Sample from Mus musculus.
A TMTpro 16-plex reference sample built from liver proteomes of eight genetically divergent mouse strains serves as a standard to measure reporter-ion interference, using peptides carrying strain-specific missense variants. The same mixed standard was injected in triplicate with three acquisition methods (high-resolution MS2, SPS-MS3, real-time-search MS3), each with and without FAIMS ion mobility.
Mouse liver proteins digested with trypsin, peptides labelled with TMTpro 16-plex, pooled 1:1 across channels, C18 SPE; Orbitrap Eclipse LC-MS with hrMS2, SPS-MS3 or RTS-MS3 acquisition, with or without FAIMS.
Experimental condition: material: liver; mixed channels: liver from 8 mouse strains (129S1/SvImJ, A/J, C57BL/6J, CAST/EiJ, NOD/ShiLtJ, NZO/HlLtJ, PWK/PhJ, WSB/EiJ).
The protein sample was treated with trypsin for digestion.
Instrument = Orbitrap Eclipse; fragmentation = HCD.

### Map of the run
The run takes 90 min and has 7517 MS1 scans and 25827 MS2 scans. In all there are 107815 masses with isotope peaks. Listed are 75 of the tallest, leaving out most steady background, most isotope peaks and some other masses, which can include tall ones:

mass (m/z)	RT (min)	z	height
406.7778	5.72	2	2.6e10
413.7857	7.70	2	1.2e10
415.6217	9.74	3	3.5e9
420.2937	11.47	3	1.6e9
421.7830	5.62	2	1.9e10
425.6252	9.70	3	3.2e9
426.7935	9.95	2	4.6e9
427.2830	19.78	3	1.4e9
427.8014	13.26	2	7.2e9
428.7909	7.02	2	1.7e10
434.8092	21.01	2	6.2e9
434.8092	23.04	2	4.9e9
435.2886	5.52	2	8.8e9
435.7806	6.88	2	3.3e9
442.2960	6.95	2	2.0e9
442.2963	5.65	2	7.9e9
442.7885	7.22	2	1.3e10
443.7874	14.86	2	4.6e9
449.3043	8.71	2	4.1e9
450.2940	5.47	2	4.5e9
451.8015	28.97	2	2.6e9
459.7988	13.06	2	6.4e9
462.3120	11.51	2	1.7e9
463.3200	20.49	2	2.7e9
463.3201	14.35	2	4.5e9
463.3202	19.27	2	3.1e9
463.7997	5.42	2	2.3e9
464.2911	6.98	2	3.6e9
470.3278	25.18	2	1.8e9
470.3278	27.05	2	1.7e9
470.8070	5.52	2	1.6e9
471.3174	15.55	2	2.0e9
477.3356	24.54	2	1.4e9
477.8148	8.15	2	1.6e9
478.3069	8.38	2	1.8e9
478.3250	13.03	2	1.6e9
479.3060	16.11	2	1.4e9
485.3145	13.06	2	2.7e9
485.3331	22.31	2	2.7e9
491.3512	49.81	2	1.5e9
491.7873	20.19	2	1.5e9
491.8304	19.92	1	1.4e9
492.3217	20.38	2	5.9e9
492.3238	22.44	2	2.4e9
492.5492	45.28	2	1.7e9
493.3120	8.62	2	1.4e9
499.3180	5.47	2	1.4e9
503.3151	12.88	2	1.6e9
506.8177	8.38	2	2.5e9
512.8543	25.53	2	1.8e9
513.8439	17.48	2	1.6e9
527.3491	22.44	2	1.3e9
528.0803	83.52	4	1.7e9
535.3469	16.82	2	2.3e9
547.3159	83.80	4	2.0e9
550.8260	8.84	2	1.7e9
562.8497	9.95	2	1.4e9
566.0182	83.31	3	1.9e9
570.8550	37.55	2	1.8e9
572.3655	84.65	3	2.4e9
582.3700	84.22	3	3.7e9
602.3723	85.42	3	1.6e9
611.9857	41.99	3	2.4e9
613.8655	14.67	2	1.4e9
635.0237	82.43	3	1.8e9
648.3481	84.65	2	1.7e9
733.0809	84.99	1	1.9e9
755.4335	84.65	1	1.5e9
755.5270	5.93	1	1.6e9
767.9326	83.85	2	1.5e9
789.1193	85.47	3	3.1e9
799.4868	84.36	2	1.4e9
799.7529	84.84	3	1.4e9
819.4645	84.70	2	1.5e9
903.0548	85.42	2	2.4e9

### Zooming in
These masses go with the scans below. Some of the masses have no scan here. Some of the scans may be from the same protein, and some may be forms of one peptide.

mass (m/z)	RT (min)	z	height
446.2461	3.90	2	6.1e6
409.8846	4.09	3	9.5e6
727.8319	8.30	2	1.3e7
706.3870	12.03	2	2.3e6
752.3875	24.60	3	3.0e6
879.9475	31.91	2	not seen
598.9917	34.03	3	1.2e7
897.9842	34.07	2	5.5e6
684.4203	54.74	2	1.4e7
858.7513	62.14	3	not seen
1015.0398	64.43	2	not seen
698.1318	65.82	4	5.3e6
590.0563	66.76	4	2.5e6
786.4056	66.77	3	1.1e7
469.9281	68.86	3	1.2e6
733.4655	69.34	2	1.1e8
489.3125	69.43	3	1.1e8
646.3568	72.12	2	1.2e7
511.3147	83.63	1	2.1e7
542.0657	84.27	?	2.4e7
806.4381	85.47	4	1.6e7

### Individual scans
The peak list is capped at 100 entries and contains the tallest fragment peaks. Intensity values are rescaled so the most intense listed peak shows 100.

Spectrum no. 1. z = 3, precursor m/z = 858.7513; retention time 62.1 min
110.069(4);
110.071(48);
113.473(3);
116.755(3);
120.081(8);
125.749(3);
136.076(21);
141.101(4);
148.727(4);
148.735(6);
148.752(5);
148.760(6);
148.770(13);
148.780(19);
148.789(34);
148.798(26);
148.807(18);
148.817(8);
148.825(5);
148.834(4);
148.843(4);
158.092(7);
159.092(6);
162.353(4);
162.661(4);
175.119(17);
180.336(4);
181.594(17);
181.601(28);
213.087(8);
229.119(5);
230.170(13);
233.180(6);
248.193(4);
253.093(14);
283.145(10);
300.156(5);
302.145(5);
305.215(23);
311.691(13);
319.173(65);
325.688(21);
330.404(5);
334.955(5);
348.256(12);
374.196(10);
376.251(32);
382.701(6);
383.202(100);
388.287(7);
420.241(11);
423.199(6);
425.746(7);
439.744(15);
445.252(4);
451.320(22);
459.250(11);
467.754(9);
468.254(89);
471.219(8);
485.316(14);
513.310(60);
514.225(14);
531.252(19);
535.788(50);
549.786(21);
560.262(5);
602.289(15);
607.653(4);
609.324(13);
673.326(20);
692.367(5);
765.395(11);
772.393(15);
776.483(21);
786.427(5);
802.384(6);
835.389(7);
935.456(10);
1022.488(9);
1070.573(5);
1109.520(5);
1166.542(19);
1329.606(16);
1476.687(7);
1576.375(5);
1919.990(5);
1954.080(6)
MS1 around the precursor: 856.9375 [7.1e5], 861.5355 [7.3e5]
Assigned peaks:
- y_1+ +R, 175.12
- y_3+ +GS, 319.17
- y_5+ +PD, 531.25
- y_6+ +A, 602.29
- y_7+ +A, 673.33
- y_8+ +V, 772.39
- y_9+ +Y, 935.46
- y_10+ +S, 1022.49
- y_11+ +S, 1109.52
- y_12+ +G, 1166.54
- y_13+ +Y, 1329.61
- y_14+ +F, 1476.69
- b_1+ +[TMTpro]-A, 376.25
- b_2+ +H, 513.31
- b_3++ +H, 325.69
- b_4+ +D, 765.40
- b_4++, 383.20
- b_5++ +L, 439.74
- b_6++ +G, 468.25
- b_7++ +Y, 549.79
- y_1-NH3+, 158.09
- y_3-NH3+, 302.15
- y_5-NH3+, 514.23
- b_4-H2O++, 374.20
- b_6-H2O++, 459.25
- a_1+, 348.26
- a_2+, 485.32
- int(PD), 213.09
- int(DL), 229.12
- int(HD), 253.09
- int(HDLG), 423.20
- imm(H), 110.07
- imm(F), 120.08
- imm(Y), 136.08
- tag ion, 305.22
Possible identities:
  [TMTpro]-AHHDLGYFYGSSYVAAPDGSR [high]

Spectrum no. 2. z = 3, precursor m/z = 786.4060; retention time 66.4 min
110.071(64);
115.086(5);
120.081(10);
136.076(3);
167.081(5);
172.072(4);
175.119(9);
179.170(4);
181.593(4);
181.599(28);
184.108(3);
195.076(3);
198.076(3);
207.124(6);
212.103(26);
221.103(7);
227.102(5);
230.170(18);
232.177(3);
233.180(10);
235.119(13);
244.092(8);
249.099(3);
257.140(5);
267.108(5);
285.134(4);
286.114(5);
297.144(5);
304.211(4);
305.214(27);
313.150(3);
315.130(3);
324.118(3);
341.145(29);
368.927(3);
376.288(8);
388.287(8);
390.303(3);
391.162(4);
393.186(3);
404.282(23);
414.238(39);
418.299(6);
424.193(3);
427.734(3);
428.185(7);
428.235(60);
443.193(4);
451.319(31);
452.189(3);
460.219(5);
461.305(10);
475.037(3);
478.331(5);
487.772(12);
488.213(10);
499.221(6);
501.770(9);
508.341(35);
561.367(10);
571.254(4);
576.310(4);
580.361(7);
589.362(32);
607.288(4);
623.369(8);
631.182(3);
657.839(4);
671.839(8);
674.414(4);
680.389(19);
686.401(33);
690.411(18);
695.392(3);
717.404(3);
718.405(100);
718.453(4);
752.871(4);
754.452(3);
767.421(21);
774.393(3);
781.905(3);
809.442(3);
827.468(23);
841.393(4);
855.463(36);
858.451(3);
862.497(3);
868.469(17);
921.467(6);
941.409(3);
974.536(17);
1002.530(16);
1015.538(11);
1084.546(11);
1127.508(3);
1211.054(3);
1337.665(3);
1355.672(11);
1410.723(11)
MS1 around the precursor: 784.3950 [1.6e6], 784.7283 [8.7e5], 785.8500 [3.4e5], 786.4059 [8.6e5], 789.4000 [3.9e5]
Assigned peaks:
- y_1+ +K[TMTpro], 451.32
- y_2+ +G, 508.34
- y_3+ +D, 623.37
- y_4+ +G, 680.39
- y_5+ +S, 767.42
- y_6+ +T, 868.47
- y_7+ +F, 1015.54
- y_10+ +PNE, 1355.67
- b_1+ +[TMTpro]-V, 404.28
- b_2+ +G, 461.31
- b_3+ +Q, 589.36
- b_4+ +E, 718.41
- b_5+ +H, 855.46
- b_5++, 428.24
- b_6+ +F, 1002.53
- b_6++, 501.77
- b_9++ +PNE, 671.84
- y_10-H2O+, 1337.67
- a_1+, 376.29
- a_3+, 561.37
- a_4+, 690.41
- a_5+, 827.47
- a_6+, 974.54
- int(PN-CO), 184.11
- int(PN), 212.10
- int(NE), 244.09
- int(EH-H2O), 249.10
- int(HF-CO), 257.14
- int(EH), 267.11
- int(HF), 285.13
- int(GQE), 315.13
- int(PNE), 341.15
- int(NEF), 391.16
- int(GQEH), 452.19
- int(FPNE), 488.21
- imm(H), 110.07
- imm(F), 120.08
- tag ion, 305.21
Possible identities:
  [TMTpro]-VGQEHFPNEFTSGDGK[TMTpro] [high]

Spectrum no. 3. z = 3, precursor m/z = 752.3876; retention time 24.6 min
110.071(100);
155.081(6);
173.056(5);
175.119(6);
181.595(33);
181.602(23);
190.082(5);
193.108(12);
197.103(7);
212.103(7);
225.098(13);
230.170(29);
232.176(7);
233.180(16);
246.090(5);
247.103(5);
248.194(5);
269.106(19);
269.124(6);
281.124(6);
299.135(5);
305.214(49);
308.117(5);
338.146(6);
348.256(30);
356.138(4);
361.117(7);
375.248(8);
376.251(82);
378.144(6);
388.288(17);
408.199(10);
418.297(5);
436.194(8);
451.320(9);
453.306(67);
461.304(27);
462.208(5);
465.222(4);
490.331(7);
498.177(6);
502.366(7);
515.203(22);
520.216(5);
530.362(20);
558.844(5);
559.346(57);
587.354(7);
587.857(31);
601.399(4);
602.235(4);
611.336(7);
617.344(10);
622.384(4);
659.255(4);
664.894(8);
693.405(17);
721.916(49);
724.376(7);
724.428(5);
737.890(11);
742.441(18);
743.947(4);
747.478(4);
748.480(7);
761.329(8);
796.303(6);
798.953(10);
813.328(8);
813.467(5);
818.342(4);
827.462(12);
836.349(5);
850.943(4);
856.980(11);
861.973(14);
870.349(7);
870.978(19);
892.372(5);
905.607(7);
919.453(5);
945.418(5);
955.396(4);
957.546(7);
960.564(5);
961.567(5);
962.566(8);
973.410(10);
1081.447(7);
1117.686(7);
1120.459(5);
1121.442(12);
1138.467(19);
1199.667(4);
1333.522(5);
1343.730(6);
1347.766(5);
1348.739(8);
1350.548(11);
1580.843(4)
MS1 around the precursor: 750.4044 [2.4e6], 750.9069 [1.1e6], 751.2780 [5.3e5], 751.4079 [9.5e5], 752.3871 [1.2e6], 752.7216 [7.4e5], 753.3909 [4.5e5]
Assigned peaks:
- y_2+ +GN, 190.08
- y_3+ +G, 247.10
- y_4+ +M, 378.14
- y_5+ +H, 515.20
- y_6+ +S, 602.24
- y_7+ +G, 659.26
- y_9+ +PG, 813.33
- y_10+ +G, 870.35
- y_13+ +PGG, 1081.45
- y_14+ +G, 1138.47
- y_16+ +PD, 1350.55
- b_1+ +[TMTpro]-A, 376.25
- b_3+ +PK[TMTpro], 905.61
- b_3++, 453.31
- b_5+ +PD, 1117.69
- b_5++, 559.35
- b_6++ +G, 587.86
- b_8++ +PG, 664.89
- b_9++ +G, 693.41
- b_10++ +G, 721.92
- b_12++ +PG, 798.95
- b_13++ +G, 827.46
- b_14++ +S, 870.98
- y_2-NH3+, 173.06
- y_4-NH3+, 361.12
- y_5-NH3+, 498.18
- y_9-NH3+, 796.30
- y_14-H2O+, 1120.46
- y_14-NH3+, 1121.44
- y_16-NH3+, 1333.52
- b_14-H2O++, 861.97
- a_1+, 348.26
- int(GP), 155.08
- int(SH-CO), 197.10
- int(GPG), 212.10
- int(SH), 225.10
- int(MGG), 246.09
- int(HM), 269.11
- int(GPGG), 269.12
- int(PGGS), 299.14
- int(SHM), 356.14
- int(PGGSH), 436.19
- int(PK[TMTpro]-CO), 502.37
- int(PK[TMTpro]), 530.36
- int(PK[TMTpro]PD), 742.44
- imm(H), 110.07
- tag ion, 305.21
Possible identities:
  [TMTpro]-APK[TMTpro]PDGPGGGPGGSHMGGN [high]

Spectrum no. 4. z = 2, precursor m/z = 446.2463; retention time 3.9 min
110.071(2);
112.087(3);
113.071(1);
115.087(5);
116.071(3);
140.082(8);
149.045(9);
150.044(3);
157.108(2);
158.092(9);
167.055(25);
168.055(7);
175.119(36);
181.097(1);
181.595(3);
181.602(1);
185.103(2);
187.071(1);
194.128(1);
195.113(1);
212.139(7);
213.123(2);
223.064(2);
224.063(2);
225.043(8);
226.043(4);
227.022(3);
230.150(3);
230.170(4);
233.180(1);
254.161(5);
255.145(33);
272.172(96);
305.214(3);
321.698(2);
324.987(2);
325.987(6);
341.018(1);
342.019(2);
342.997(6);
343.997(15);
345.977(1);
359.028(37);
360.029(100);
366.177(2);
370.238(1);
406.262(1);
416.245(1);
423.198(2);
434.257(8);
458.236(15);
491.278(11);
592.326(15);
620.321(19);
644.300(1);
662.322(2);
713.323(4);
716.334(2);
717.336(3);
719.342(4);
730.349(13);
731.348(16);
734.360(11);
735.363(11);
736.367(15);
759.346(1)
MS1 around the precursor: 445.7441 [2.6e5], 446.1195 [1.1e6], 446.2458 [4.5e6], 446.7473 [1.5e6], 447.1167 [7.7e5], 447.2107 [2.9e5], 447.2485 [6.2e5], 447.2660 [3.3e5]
Assigned peaks: no ion series assigned
Possible identities: unidentified

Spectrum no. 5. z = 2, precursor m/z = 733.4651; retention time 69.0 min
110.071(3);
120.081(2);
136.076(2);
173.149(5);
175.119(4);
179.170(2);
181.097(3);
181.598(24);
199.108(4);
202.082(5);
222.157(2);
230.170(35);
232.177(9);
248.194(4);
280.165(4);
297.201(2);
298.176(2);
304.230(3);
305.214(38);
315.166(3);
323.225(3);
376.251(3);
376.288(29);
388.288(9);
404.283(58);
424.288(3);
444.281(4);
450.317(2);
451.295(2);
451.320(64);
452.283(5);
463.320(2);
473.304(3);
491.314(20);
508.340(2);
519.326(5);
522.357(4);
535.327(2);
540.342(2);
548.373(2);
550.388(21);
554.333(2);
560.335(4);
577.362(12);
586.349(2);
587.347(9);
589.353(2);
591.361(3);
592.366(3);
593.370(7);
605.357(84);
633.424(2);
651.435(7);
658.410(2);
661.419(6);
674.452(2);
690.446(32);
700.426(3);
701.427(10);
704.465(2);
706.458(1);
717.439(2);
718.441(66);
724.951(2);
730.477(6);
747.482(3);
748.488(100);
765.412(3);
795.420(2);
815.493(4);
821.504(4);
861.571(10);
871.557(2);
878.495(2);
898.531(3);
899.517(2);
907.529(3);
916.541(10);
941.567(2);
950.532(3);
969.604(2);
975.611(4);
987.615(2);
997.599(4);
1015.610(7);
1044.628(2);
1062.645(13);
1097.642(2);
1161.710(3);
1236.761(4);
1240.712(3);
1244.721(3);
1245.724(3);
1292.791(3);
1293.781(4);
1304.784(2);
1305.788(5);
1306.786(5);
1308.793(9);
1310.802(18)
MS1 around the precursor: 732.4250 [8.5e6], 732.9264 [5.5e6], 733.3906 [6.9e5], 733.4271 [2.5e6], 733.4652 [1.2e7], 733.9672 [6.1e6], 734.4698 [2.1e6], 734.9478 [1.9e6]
Assigned peaks:
- y_1+ +K[TMTpro], 451.32
- y_2+ +V, 550.39
- y_3+ +T, 651.44
- y_4+ +P, 748.49
- y_5+ +L, 861.57
- y_6+ +N, 975.61
- y_7+ +S, 1062.65
- b_1+ +[TMTpro]-V, 404.28
- b_2+ +S, 491.31
- b_3+ +N, 605.36
- b_4+ +L, 718.44
- b_5+ +P, 815.49
- b_6+ +T, 916.54
- b_7+ +V, 1015.61
- y_3-H2O+, 633.42
- y_4-H2O+, 730.48
- y_7-H2O+, 1044.63
- b_2-H2O+, 473.30
- b_3-H2O+, 587.35
- b_4-H2O+, 700.43
- b_6-H2O+, 898.53
- b_6-NH3+, 899.52
- b_7-H2O+, 997.60
- a_1+, 376.29
- a_2+, 463.32
- a_3+, 577.36
- a_4+, 690.45
- a_7+, 987.62
- precursor-NH3++, 724.95
- int(PT-H2O), 181.10
- int(PT), 199.11
- int(SN), 202.08
- int(PTV-H2O), 280.17
- int(PTV), 298.18
- int(SNL), 315.17
- tag ion, 305.21
Possible identities:
  [TMTpro]-VSNLPTVK[TMTpro] [high]

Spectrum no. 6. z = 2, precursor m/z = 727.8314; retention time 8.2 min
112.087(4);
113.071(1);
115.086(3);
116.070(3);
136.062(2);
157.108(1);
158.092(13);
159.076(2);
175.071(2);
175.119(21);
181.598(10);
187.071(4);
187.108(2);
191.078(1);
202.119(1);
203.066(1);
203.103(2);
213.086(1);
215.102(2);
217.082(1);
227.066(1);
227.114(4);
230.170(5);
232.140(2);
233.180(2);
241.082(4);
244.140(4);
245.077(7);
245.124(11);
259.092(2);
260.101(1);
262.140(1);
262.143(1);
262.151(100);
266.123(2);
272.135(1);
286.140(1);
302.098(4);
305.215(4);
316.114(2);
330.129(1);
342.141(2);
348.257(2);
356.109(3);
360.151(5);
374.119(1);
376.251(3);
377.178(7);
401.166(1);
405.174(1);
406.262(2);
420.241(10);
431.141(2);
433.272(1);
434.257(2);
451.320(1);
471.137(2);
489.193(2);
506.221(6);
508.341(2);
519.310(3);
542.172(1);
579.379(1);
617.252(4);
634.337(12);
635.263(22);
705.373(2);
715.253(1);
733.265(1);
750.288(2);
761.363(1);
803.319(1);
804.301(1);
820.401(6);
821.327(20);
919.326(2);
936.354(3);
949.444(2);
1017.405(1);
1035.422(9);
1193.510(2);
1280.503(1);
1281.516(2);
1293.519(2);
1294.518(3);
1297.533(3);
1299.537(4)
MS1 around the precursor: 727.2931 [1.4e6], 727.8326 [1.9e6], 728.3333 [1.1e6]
Assigned peaks:
- y_1+ +R, 175.12
- y_2+ +S, 262.15
- y_3+ +D, 377.18
- y_4+ +E, 506.22
- y_5+ +E, 635.26
- y_6+ +D, 750.29
- y_7+ +A, 821.33
- y_8+ +D, 936.35
- y_9+ +V, 1035.42
- b_1+ +[TMTpro]-D, 420.24
- b_2+ +V, 519.31
- b_3+ +D, 634.34
- b_4+ +A, 705.37
- b_5+ +D, 820.40
- b_6+ +E, 949.44
- b_8+ +ED, 1193.51
- y_1-H2O+, 157.11
- y_1-NH3+, 158.09
- y_2-H2O+, 244.14
- y_2-NH3+, 245.12
- y_3-NH3+, 360.15
- y_4-NH3+, 489.19
- y_5-H2O+, 617.25
- y_6-NH3+, 733.27
- y_7-H2O+, 803.32
- y_7-NH3+, 804.30
- y_8-NH3+, 919.33
- y_9-H2O+, 1017.41
- int(DA-CO), 159.08
- int(DS-CO), 175.07
- int(DA), 187.07
- int(VD-CO), 187.11
- int(DS), 203.07
- int(VD), 215.10
- int(DE-CO), 217.08
- int(DE-H2O), 227.07
- int(EE-H2O), 241.08
- int(DE), 245.08
- int(EE), 259.09
- int(VDA), 286.14
- int(DAD), 302.10
- int(ADE), 316.11
- int(DEE-H2O), 356.11
- int(DEE), 374.12
- int(VDAD), 401.17
- int(DADE), 431.14
- imm(R-NH3), 112.09
- tag ion, 305.22
Possible identities:
  [TMTpro]-DVDADEEDSR [high]

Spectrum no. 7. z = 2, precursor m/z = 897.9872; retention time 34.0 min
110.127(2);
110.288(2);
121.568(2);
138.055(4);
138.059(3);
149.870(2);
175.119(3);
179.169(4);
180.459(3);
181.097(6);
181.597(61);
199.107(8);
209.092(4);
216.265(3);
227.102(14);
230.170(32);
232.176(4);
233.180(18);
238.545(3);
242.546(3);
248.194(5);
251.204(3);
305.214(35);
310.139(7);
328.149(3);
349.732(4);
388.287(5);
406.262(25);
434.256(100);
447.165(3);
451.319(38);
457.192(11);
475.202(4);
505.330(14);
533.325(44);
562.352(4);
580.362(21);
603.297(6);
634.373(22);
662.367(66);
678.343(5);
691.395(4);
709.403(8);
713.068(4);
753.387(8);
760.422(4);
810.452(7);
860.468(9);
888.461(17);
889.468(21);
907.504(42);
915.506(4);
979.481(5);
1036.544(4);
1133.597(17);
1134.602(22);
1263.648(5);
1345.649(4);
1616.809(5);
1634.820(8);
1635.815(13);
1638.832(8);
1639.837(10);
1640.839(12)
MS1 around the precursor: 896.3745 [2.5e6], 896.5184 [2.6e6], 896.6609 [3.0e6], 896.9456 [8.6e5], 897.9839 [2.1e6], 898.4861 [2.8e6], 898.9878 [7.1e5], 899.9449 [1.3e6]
Assigned peaks:
- y_1+ +K[TMTpro], 451.32
- y_2+ +E, 580.36
- y_3+ +E, 709.40
- y_4+ +T, 810.45
- y_5+ +P, 907.50
- y_6+ +E, 1036.54
- y_7+ +P, 1133.60
- b_1+ +[TMTpro]-E, 434.26
- b_2+ +V, 533.33
- b_3+ +E, 662.37
- b_5+ +PE, 888.46
- y_2-H2O+, 562.35
- y_3-H2O+, 691.40
- a_1+, 406.26
- a_2+, 505.33
- a_3+, 634.37
- a_5+, 860.47
- precursor-NH3++, 889.47
- int(PT-H2O), 181.10
- int(PT), 199.11
- int(EP-H2O), 209.09
- int(EP), 227.10
- int(EPT-H2O), 310.14
- int(EPT), 328.15
- int(EPTE), 457.19
- tag ion, 305.21
- y_7+ iso1, 1134.60
Possible identities:
  [TMTpro]-EVEPEPTEEK[TMTpro] [high]

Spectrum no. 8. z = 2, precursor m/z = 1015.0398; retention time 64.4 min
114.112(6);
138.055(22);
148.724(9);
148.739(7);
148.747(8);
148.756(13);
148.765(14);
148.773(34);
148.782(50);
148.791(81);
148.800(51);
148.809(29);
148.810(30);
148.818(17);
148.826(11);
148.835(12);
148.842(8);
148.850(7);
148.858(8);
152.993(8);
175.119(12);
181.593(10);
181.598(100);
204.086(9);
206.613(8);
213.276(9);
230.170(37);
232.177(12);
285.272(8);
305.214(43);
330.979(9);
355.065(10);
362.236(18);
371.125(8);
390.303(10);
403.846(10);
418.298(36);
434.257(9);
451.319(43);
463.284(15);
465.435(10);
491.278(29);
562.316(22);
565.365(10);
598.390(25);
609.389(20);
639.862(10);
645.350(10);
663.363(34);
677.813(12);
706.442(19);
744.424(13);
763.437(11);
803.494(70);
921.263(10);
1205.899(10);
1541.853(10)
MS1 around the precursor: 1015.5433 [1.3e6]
Assigned peaks:
- y_1+ +K[TMTpro], 451.32
- y_3+ +SA, 609.39
- y_4+ +P, 706.44
- y_5+ +P, 803.49
- b_1+ +[TMTpro]-G, 362.24
- b_2+ +E, 491.28
- b_3+ +A, 562.32
- b_4+ +T, 663.36
- b_4-H2O+, 645.35
- b_5-H2O+, 744.42
- a_2+, 463.28
- tag ion, 305.21
Possible identities:
  [TMTpro]-GEATVSFDDPPSAK[TMTpro] [high]

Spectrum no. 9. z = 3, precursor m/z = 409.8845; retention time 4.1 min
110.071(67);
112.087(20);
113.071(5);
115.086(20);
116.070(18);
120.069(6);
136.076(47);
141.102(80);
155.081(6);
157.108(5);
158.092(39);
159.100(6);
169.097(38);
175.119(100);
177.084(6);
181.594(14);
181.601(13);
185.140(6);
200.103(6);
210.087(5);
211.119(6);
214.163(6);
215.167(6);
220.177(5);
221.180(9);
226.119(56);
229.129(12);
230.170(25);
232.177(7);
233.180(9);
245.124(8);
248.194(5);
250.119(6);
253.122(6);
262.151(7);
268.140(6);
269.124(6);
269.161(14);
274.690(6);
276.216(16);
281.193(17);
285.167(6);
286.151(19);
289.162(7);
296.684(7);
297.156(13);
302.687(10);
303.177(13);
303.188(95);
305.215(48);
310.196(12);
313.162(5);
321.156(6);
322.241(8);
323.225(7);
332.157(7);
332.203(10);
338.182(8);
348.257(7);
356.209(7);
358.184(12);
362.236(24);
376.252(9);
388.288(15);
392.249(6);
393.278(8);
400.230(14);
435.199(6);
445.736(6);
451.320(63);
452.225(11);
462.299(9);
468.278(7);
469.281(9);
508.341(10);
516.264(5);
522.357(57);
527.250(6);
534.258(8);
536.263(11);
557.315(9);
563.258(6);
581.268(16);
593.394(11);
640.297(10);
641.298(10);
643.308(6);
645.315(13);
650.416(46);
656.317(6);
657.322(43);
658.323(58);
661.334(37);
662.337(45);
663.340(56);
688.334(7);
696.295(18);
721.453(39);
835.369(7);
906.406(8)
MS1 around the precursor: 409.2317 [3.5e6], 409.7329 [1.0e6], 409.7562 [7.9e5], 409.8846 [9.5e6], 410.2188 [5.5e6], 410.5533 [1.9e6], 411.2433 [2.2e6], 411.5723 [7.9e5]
Assigned peaks:
- y_1+ +R, 175.12
- y_2+ +Y, 338.18
- y_3+ +N, 452.23
- y_4+ +E, 581.27
- y_5+ +D, 696.30
- b_1+ +[TMTpro]-A, 376.25
- b_5++, 445.74
- y_1-H2O+, 157.11
- y_1-NH3+, 158.09
- y_2-NH3+, 321.16
- y_3-NH3+, 435.20
- y_4-H2O+, 563.26
- y_6-NH3+, 835.37
- a_1+, 348.26
- imm(R-NH3), 112.09
- imm(Y), 136.08
- tag ion, 305.22
Possible identities:
  [TMTpro]-ARDENYR [fairly high]

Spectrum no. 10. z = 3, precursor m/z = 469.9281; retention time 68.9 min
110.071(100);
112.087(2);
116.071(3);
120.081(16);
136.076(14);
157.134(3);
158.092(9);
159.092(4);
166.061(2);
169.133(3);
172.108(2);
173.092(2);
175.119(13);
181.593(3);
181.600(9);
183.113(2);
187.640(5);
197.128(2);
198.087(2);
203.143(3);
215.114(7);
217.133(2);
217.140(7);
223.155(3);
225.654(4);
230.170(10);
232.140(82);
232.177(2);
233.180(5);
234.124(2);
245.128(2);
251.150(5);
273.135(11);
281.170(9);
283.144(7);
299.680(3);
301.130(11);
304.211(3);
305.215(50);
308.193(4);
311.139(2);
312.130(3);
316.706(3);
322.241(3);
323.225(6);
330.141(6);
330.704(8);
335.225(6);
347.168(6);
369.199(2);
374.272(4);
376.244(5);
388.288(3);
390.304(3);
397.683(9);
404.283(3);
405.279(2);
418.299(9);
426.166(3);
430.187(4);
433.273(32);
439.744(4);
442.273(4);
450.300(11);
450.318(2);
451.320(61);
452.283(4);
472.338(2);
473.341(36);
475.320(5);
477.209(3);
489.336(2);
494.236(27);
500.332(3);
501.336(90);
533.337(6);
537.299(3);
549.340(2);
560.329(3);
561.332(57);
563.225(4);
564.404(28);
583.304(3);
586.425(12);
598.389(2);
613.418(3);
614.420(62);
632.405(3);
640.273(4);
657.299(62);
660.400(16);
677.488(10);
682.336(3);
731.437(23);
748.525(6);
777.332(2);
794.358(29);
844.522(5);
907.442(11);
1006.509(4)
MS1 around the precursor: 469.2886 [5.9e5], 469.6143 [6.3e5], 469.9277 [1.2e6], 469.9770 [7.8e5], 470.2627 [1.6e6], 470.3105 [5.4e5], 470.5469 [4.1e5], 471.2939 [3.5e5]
Assigned peaks:
- y_1+ +R, 175.12
- y_2+ +G, 232.14
- y_3+ +D, 347.17
- y_4+ +F, 494.24
- y_5+ +Y, 657.30
- y_6+ +H, 794.36
- y_6++, 397.68
- y_7+ +L, 907.44
- y_8+ +V, 1006.51
- b_2+ +[TMTpro]-PV, 501.34
- b_3+ +L, 614.42
- b_4++ +H, 376.24
- y_1-NH3+, 158.09
- y_2-NH3+, 215.11
- y_3-NH3+, 330.14
- y_4-NH3+, 477.21
- y_5-NH3+, 640.27
- y_6-NH3+, 777.33
- a_1+, 374.27
- a_2+, 473.34
- a_3+, 586.43
- int(LH-CO), 223.16
- int(LH), 251.15
- int(HY-CO), 273.14
- int(YF-CO), 283.14
- int(HY), 301.13
- int(YF), 311.14
- int(YFD), 426.17
- int(HYFD), 563.23
- imm(H), 110.07
- imm(R-NH3), 112.09
- imm(F), 120.08
- imm(Y), 136.08
- tag ion, 305.22
Possible identities:
  [TMTpro]-PVLHYFDGR [high]

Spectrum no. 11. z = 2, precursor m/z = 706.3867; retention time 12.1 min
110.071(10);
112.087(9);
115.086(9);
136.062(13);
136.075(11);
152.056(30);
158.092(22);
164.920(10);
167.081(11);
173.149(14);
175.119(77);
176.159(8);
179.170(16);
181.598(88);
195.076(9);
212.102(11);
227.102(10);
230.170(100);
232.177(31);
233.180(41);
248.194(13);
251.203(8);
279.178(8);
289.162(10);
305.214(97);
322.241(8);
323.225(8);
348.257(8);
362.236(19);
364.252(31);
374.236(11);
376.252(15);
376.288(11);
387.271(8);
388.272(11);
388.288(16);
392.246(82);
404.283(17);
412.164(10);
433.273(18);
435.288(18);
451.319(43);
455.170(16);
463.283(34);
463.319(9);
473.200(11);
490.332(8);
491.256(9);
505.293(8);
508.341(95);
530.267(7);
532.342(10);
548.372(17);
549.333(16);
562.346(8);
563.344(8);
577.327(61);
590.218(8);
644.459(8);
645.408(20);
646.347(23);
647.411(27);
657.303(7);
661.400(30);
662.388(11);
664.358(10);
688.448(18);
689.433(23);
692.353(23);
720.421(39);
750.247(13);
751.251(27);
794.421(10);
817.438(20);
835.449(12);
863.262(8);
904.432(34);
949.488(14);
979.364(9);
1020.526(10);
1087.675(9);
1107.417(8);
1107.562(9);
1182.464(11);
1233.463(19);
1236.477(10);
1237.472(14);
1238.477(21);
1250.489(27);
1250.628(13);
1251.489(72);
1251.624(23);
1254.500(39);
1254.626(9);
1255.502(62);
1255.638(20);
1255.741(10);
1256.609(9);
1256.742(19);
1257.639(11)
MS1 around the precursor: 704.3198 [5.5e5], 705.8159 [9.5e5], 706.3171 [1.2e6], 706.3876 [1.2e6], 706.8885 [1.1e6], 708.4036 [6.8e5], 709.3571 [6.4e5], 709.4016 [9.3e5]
Assigned peaks:
- y_1+ +K[TMTpro], 451.32
- y_2+ +G, 508.34
- y_4+ +PD, 720.42
- y_5+ +S[Formyl], 835.45
- y_6+ +N, 949.49
- y_7+ +A, 1020.53
- b_1+ +[TMTpro]-S, 392.25
- b_2+ +A, 463.28
- b_3+ +N, 577.33
- b_4+ +S[Formyl], 692.35
- b_6+ +PD, 904.43
- y_2-H2O+, 490.33
- y_5-H2O+, 817.44
- a_1+, 364.25
- a_2+, 435.29
- a_3+, 549.33
- a_4+, 664.36
- tag ion, 305.21
Possible identities:
  [TMTpro]-SANS[Formyl]PDGK[TMTpro] [fairly high]

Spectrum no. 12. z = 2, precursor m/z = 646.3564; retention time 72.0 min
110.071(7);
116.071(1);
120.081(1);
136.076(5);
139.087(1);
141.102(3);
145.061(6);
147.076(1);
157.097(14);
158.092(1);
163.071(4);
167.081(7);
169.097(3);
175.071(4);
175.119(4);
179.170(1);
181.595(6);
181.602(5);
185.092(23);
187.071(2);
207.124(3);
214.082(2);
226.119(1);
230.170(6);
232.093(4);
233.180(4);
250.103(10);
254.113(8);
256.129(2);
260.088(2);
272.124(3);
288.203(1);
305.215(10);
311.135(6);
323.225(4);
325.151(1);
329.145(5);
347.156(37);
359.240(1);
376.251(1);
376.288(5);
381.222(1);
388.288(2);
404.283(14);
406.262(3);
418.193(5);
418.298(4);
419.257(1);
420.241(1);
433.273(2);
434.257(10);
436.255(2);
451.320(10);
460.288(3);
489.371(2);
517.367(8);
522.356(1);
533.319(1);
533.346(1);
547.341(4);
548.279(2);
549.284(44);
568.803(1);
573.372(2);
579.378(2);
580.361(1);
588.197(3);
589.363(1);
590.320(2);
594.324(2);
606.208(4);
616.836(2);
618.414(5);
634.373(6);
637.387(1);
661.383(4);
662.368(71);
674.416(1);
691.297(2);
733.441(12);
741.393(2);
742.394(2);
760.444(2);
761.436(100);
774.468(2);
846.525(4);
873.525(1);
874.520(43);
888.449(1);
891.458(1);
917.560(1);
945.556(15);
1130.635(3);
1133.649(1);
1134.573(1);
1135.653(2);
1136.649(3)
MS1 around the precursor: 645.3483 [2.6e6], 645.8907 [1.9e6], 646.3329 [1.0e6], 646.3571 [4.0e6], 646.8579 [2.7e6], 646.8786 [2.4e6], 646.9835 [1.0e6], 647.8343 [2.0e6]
Assigned peaks:
- y_2+ +SG, 163.07
- y_3+ +S, 250.10
- y_4+ +P, 347.16
- y_5+ +A, 418.19
- b_1+ +[TMTpro]-E, 434.26
- b_2+ +D, 549.28
- b_3+ +L, 662.37
- b_4+ +V, 761.44
- b_5+ +L, 874.52
- b_6+ +A, 945.56
- y_2-H2O+, 145.06
- y_3-H2O+, 232.09
- y_4-H2O+, 329.15
- a_1+, 406.26
- a_3+, 634.37
- a_4+, 733.44
- a_5+, 846.53
- a_6+, 917.56
- int(AP-CO), 141.10
- int(SS-CO), 147.08
- int(PS-CO), 157.10
- int(PS-H2O), 167.08
- int(AP), 169.10
- int(SS), 175.07
- int(PS), 185.09
- int(PSS-H2O), 254.11
- int(APS), 256.13
- int(PSS), 272.12
- tag ion, 305.22
Possible identities:
  [TMTpro]-EDLVLAPSSG [high]

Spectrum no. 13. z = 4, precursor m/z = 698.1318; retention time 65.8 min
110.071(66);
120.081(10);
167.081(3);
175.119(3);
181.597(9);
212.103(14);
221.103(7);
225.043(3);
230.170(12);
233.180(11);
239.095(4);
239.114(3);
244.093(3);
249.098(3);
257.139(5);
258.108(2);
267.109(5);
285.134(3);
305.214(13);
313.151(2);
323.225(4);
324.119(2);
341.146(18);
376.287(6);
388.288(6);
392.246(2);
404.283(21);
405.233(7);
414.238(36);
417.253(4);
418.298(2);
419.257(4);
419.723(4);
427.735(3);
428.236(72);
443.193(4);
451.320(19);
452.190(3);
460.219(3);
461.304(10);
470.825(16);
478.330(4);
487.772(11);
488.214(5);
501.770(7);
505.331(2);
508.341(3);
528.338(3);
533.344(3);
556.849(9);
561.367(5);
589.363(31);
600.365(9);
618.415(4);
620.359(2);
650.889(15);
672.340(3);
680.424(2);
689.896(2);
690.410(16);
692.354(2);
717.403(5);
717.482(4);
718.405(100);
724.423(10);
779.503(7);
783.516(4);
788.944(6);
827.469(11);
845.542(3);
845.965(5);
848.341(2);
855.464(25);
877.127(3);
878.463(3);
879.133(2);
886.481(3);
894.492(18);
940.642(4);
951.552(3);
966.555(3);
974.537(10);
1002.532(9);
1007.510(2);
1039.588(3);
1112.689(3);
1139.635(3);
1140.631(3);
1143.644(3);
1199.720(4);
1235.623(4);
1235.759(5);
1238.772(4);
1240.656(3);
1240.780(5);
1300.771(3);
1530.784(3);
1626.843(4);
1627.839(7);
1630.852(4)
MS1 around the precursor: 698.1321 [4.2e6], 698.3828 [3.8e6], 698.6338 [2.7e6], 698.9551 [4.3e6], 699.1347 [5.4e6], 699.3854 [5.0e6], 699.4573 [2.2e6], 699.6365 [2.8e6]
Against scan 2, this peptide measures about 432.30 Da heavier. Shared peaks include that scan's b_2+, b_3+, b_4+, b_5+, b_5++, b_6+, b_6++ and y_1+. Shifted by that mass: scan 2's y_2+ to 940.64 (y_3+ here), y_4+ to 1112.69 (y_5+ here), y_5+ to 1199.72 (y_6+ here), y_6+ to 1300.77 (y_7+ here).
Assigned peaks:
- y_1+ +K[TMTpro], 451.32
- y_3+ +GK[TMTpro], 940.64
- y_3++, 470.83
- y_4++ +D, 528.34
- y_5+ +G, 1112.69
- y_5++, 556.85
- y_6+ +S, 1199.72
- y_6++, 600.37
- y_7+ +T, 1300.77
- y_7++, 650.89
- y_8++ +F, 724.42
- y_9++ +E, 788.94
- y_10++ +N, 845.97
- y_11++ +P, 894.49
- b_1+ +[TMTpro]-V, 404.28
- b_2+ +G, 461.30
- b_3+ +Q, 589.36
- b_4+ +E, 718.41
- b_5+ +H, 855.46
- b_5++, 428.24
- b_6+ +F, 1002.53
- b_6++, 501.77
- b_5-NH3++, 419.72
- a_1+, 376.29
- a_3+, 561.37
- a_4+, 690.41
- a_5+, 827.47
- a_6+, 974.54
- int(PN), 212.10
- int(EH-CO), 239.11
- int(NE), 244.09
- int(EH-H2O), 249.10
- int(HF-CO), 257.14
- int(QE), 258.11
- int(EH), 267.11
- int(HF), 285.13
- int(PNE), 341.15
- int(GQEH), 452.19
- int(FPNE), 488.21
- imm(H), 110.07
- imm(F), 120.08
- tag ion, 305.21
Possible identities:
  [TMTpro]-VGQEHFPNEFTSGDGK[TMTpro]K[TMTpro] [high]

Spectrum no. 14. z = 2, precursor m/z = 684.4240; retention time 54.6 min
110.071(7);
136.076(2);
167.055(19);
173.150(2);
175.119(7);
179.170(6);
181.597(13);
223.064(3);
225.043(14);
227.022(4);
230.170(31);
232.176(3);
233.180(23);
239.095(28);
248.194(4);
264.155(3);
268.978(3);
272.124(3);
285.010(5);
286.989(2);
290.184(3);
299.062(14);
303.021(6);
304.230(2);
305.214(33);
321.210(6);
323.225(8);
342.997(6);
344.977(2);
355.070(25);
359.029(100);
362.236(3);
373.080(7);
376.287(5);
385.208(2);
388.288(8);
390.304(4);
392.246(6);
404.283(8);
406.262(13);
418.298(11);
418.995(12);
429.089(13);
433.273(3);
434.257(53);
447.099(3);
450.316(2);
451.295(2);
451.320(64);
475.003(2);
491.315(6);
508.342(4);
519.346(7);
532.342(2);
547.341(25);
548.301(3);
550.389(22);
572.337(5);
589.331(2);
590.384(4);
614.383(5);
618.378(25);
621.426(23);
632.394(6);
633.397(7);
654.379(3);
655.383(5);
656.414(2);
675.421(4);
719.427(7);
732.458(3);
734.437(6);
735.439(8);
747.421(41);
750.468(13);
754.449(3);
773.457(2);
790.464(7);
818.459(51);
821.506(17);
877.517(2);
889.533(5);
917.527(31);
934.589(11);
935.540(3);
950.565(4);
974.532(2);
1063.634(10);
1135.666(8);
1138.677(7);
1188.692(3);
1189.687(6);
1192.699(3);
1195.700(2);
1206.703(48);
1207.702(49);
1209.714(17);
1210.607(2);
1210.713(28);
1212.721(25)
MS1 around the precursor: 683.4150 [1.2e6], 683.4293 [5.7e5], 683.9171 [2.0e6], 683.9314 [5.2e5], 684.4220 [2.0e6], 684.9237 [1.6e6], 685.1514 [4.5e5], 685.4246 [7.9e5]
Assigned peaks:
- y_1+ +K[TMTpro], 451.32
- y_2+ +V, 550.39
- y_3+ +A, 621.43
- y_4+ +E, 750.47
- y_5+ +A, 821.51
- y_6+ +L, 934.59
- b_1+ +[TMTpro]-E, 434.26
- b_2+ +L, 547.34
- b_3+ +A, 618.38
- b_4+ +E, 747.42
- b_5+ +A, 818.46
- b_6+ +V, 917.53
- y_4-H2O+, 732.46
- a_1+, 406.26
- a_2+, 519.35
- a_3+, 590.38
- a_4+, 719.43
- a_5+, 790.46
- a_6+, 889.53
- precursor-H2O++, 675.42
- int(AEA), 272.12
- int(LAEA), 385.21
- tag ion, 305.21
Possible identities:
  [TMTpro]-ELAEAVK[TMTpro] [high]

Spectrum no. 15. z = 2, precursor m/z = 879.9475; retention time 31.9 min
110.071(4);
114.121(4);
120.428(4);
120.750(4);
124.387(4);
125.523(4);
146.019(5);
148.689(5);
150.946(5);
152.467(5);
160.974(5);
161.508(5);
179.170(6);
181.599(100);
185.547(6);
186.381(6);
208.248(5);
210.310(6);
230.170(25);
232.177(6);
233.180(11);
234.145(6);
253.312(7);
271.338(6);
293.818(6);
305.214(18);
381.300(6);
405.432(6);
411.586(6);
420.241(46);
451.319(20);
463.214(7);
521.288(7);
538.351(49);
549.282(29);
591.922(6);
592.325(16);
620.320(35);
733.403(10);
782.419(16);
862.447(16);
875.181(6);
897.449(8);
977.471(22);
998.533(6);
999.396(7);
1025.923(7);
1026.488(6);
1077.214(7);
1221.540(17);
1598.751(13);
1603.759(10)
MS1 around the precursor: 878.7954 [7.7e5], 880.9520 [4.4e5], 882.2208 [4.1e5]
Assigned peaks:
- y_1+ +K[TMTpro], 451.32
- y_2+ +S, 538.35
- y_4+ +ED, 782.42
- y_5+ +D, 897.45
- y_6+ +E, 1026.49
- b_1+ +[TMTpro]-D, 420.24
- b_2+ +E, 549.28
- b_3+ +A, 620.32
- b_4+ +L, 733.40
- b_5+ +E, 862.45
- b_6+ +D, 977.47
- b_8+ +ED, 1221.54
- a_2+, 521.29
- a_3+, 592.33
- tag ion, 305.21
Possible identities:
  [TMTpro]-DEALEDEDSK[TMTpro] [high]

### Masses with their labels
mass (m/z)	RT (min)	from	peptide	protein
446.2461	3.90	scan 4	unknown	-
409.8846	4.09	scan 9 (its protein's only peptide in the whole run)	[TMTpro]-ARDENYR	Vkorc1 (rests on one peptide)
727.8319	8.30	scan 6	[TMTpro]-DVDADEEDSR	Eif2s2
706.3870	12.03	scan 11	[TMTpro]-SANS[Formyl]PDGK[TMTpro]	Eef2
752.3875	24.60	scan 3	[TMTpro]-APK[TMTpro]PDGPGGGPGGSHMGGN	Fus
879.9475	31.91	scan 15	[TMTpro]-DEALEDEDSK[TMTpro]	Eif2s2
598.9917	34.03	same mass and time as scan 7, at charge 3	[TMTpro]-EVEPEPTEEK[TMTpro]	Eif2s2
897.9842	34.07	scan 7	[TMTpro]-EVEPEPTEEK[TMTpro]	Eif2s2
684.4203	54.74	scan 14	[TMTpro]-ELAEAVK[TMTpro]	Upb1 (or a close relative)
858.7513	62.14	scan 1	[TMTpro]-AHHDLGYFYGSSYVAAPDGSR	Upb1
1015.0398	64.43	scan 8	[TMTpro]-GEATVSFDDPPSAK[TMTpro]	Fus
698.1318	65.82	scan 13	[TMTpro]-VGQEHFPNEFTSGDGK[TMTpro]K[TMTpro]	Upb1
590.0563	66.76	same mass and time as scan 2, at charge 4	[TMTpro]-VGQEHFPNEFTSGDGK[TMTpro]	Upb1
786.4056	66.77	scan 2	[TMTpro]-VGQEHFPNEFTSGDGK[TMTpro]	Upb1
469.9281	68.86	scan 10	[TMTpro]-PVLHYFDGR	Gsta3
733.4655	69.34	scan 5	[TMTpro]-VSNLPTVK[TMTpro]	Gsta3
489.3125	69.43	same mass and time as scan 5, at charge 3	[TMTpro]-VSNLPTVK[TMTpro]	Gsta3
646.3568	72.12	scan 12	[TMTpro]-EDLVLAPSSG	Upb1
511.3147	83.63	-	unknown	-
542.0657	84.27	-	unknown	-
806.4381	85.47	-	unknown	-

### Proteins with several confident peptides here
- Scans 1, 2, 12, 13 and 14: 5 peptides of Beta-ureidopropionase (Upb1, Q8VC97). These scans cover residues 289-326, 368-374 and 384-393 of its 393 residues. 1 of the peptides could also come from a close relative.
- Scans 3 and 8: 2 peptides of RNA-binding protein FUS (Fus, P56959). These scans cover residues 328-341 and 442-460 of its 518 residues.
- Scans 5 and 10: 2 peptides of Glutathione S-transferase A3 (Gsta3, P30115). These scans cover residues 5-13 and 188-195 of its 221 residues.
- Scans 6, 7 and 15: 3 peptides of Eukaryotic translation initiation factor 2 subunit 2 (Eif2s2, Q99L45). These scans cover residues 43-62 and 143-152 of its 331 residues.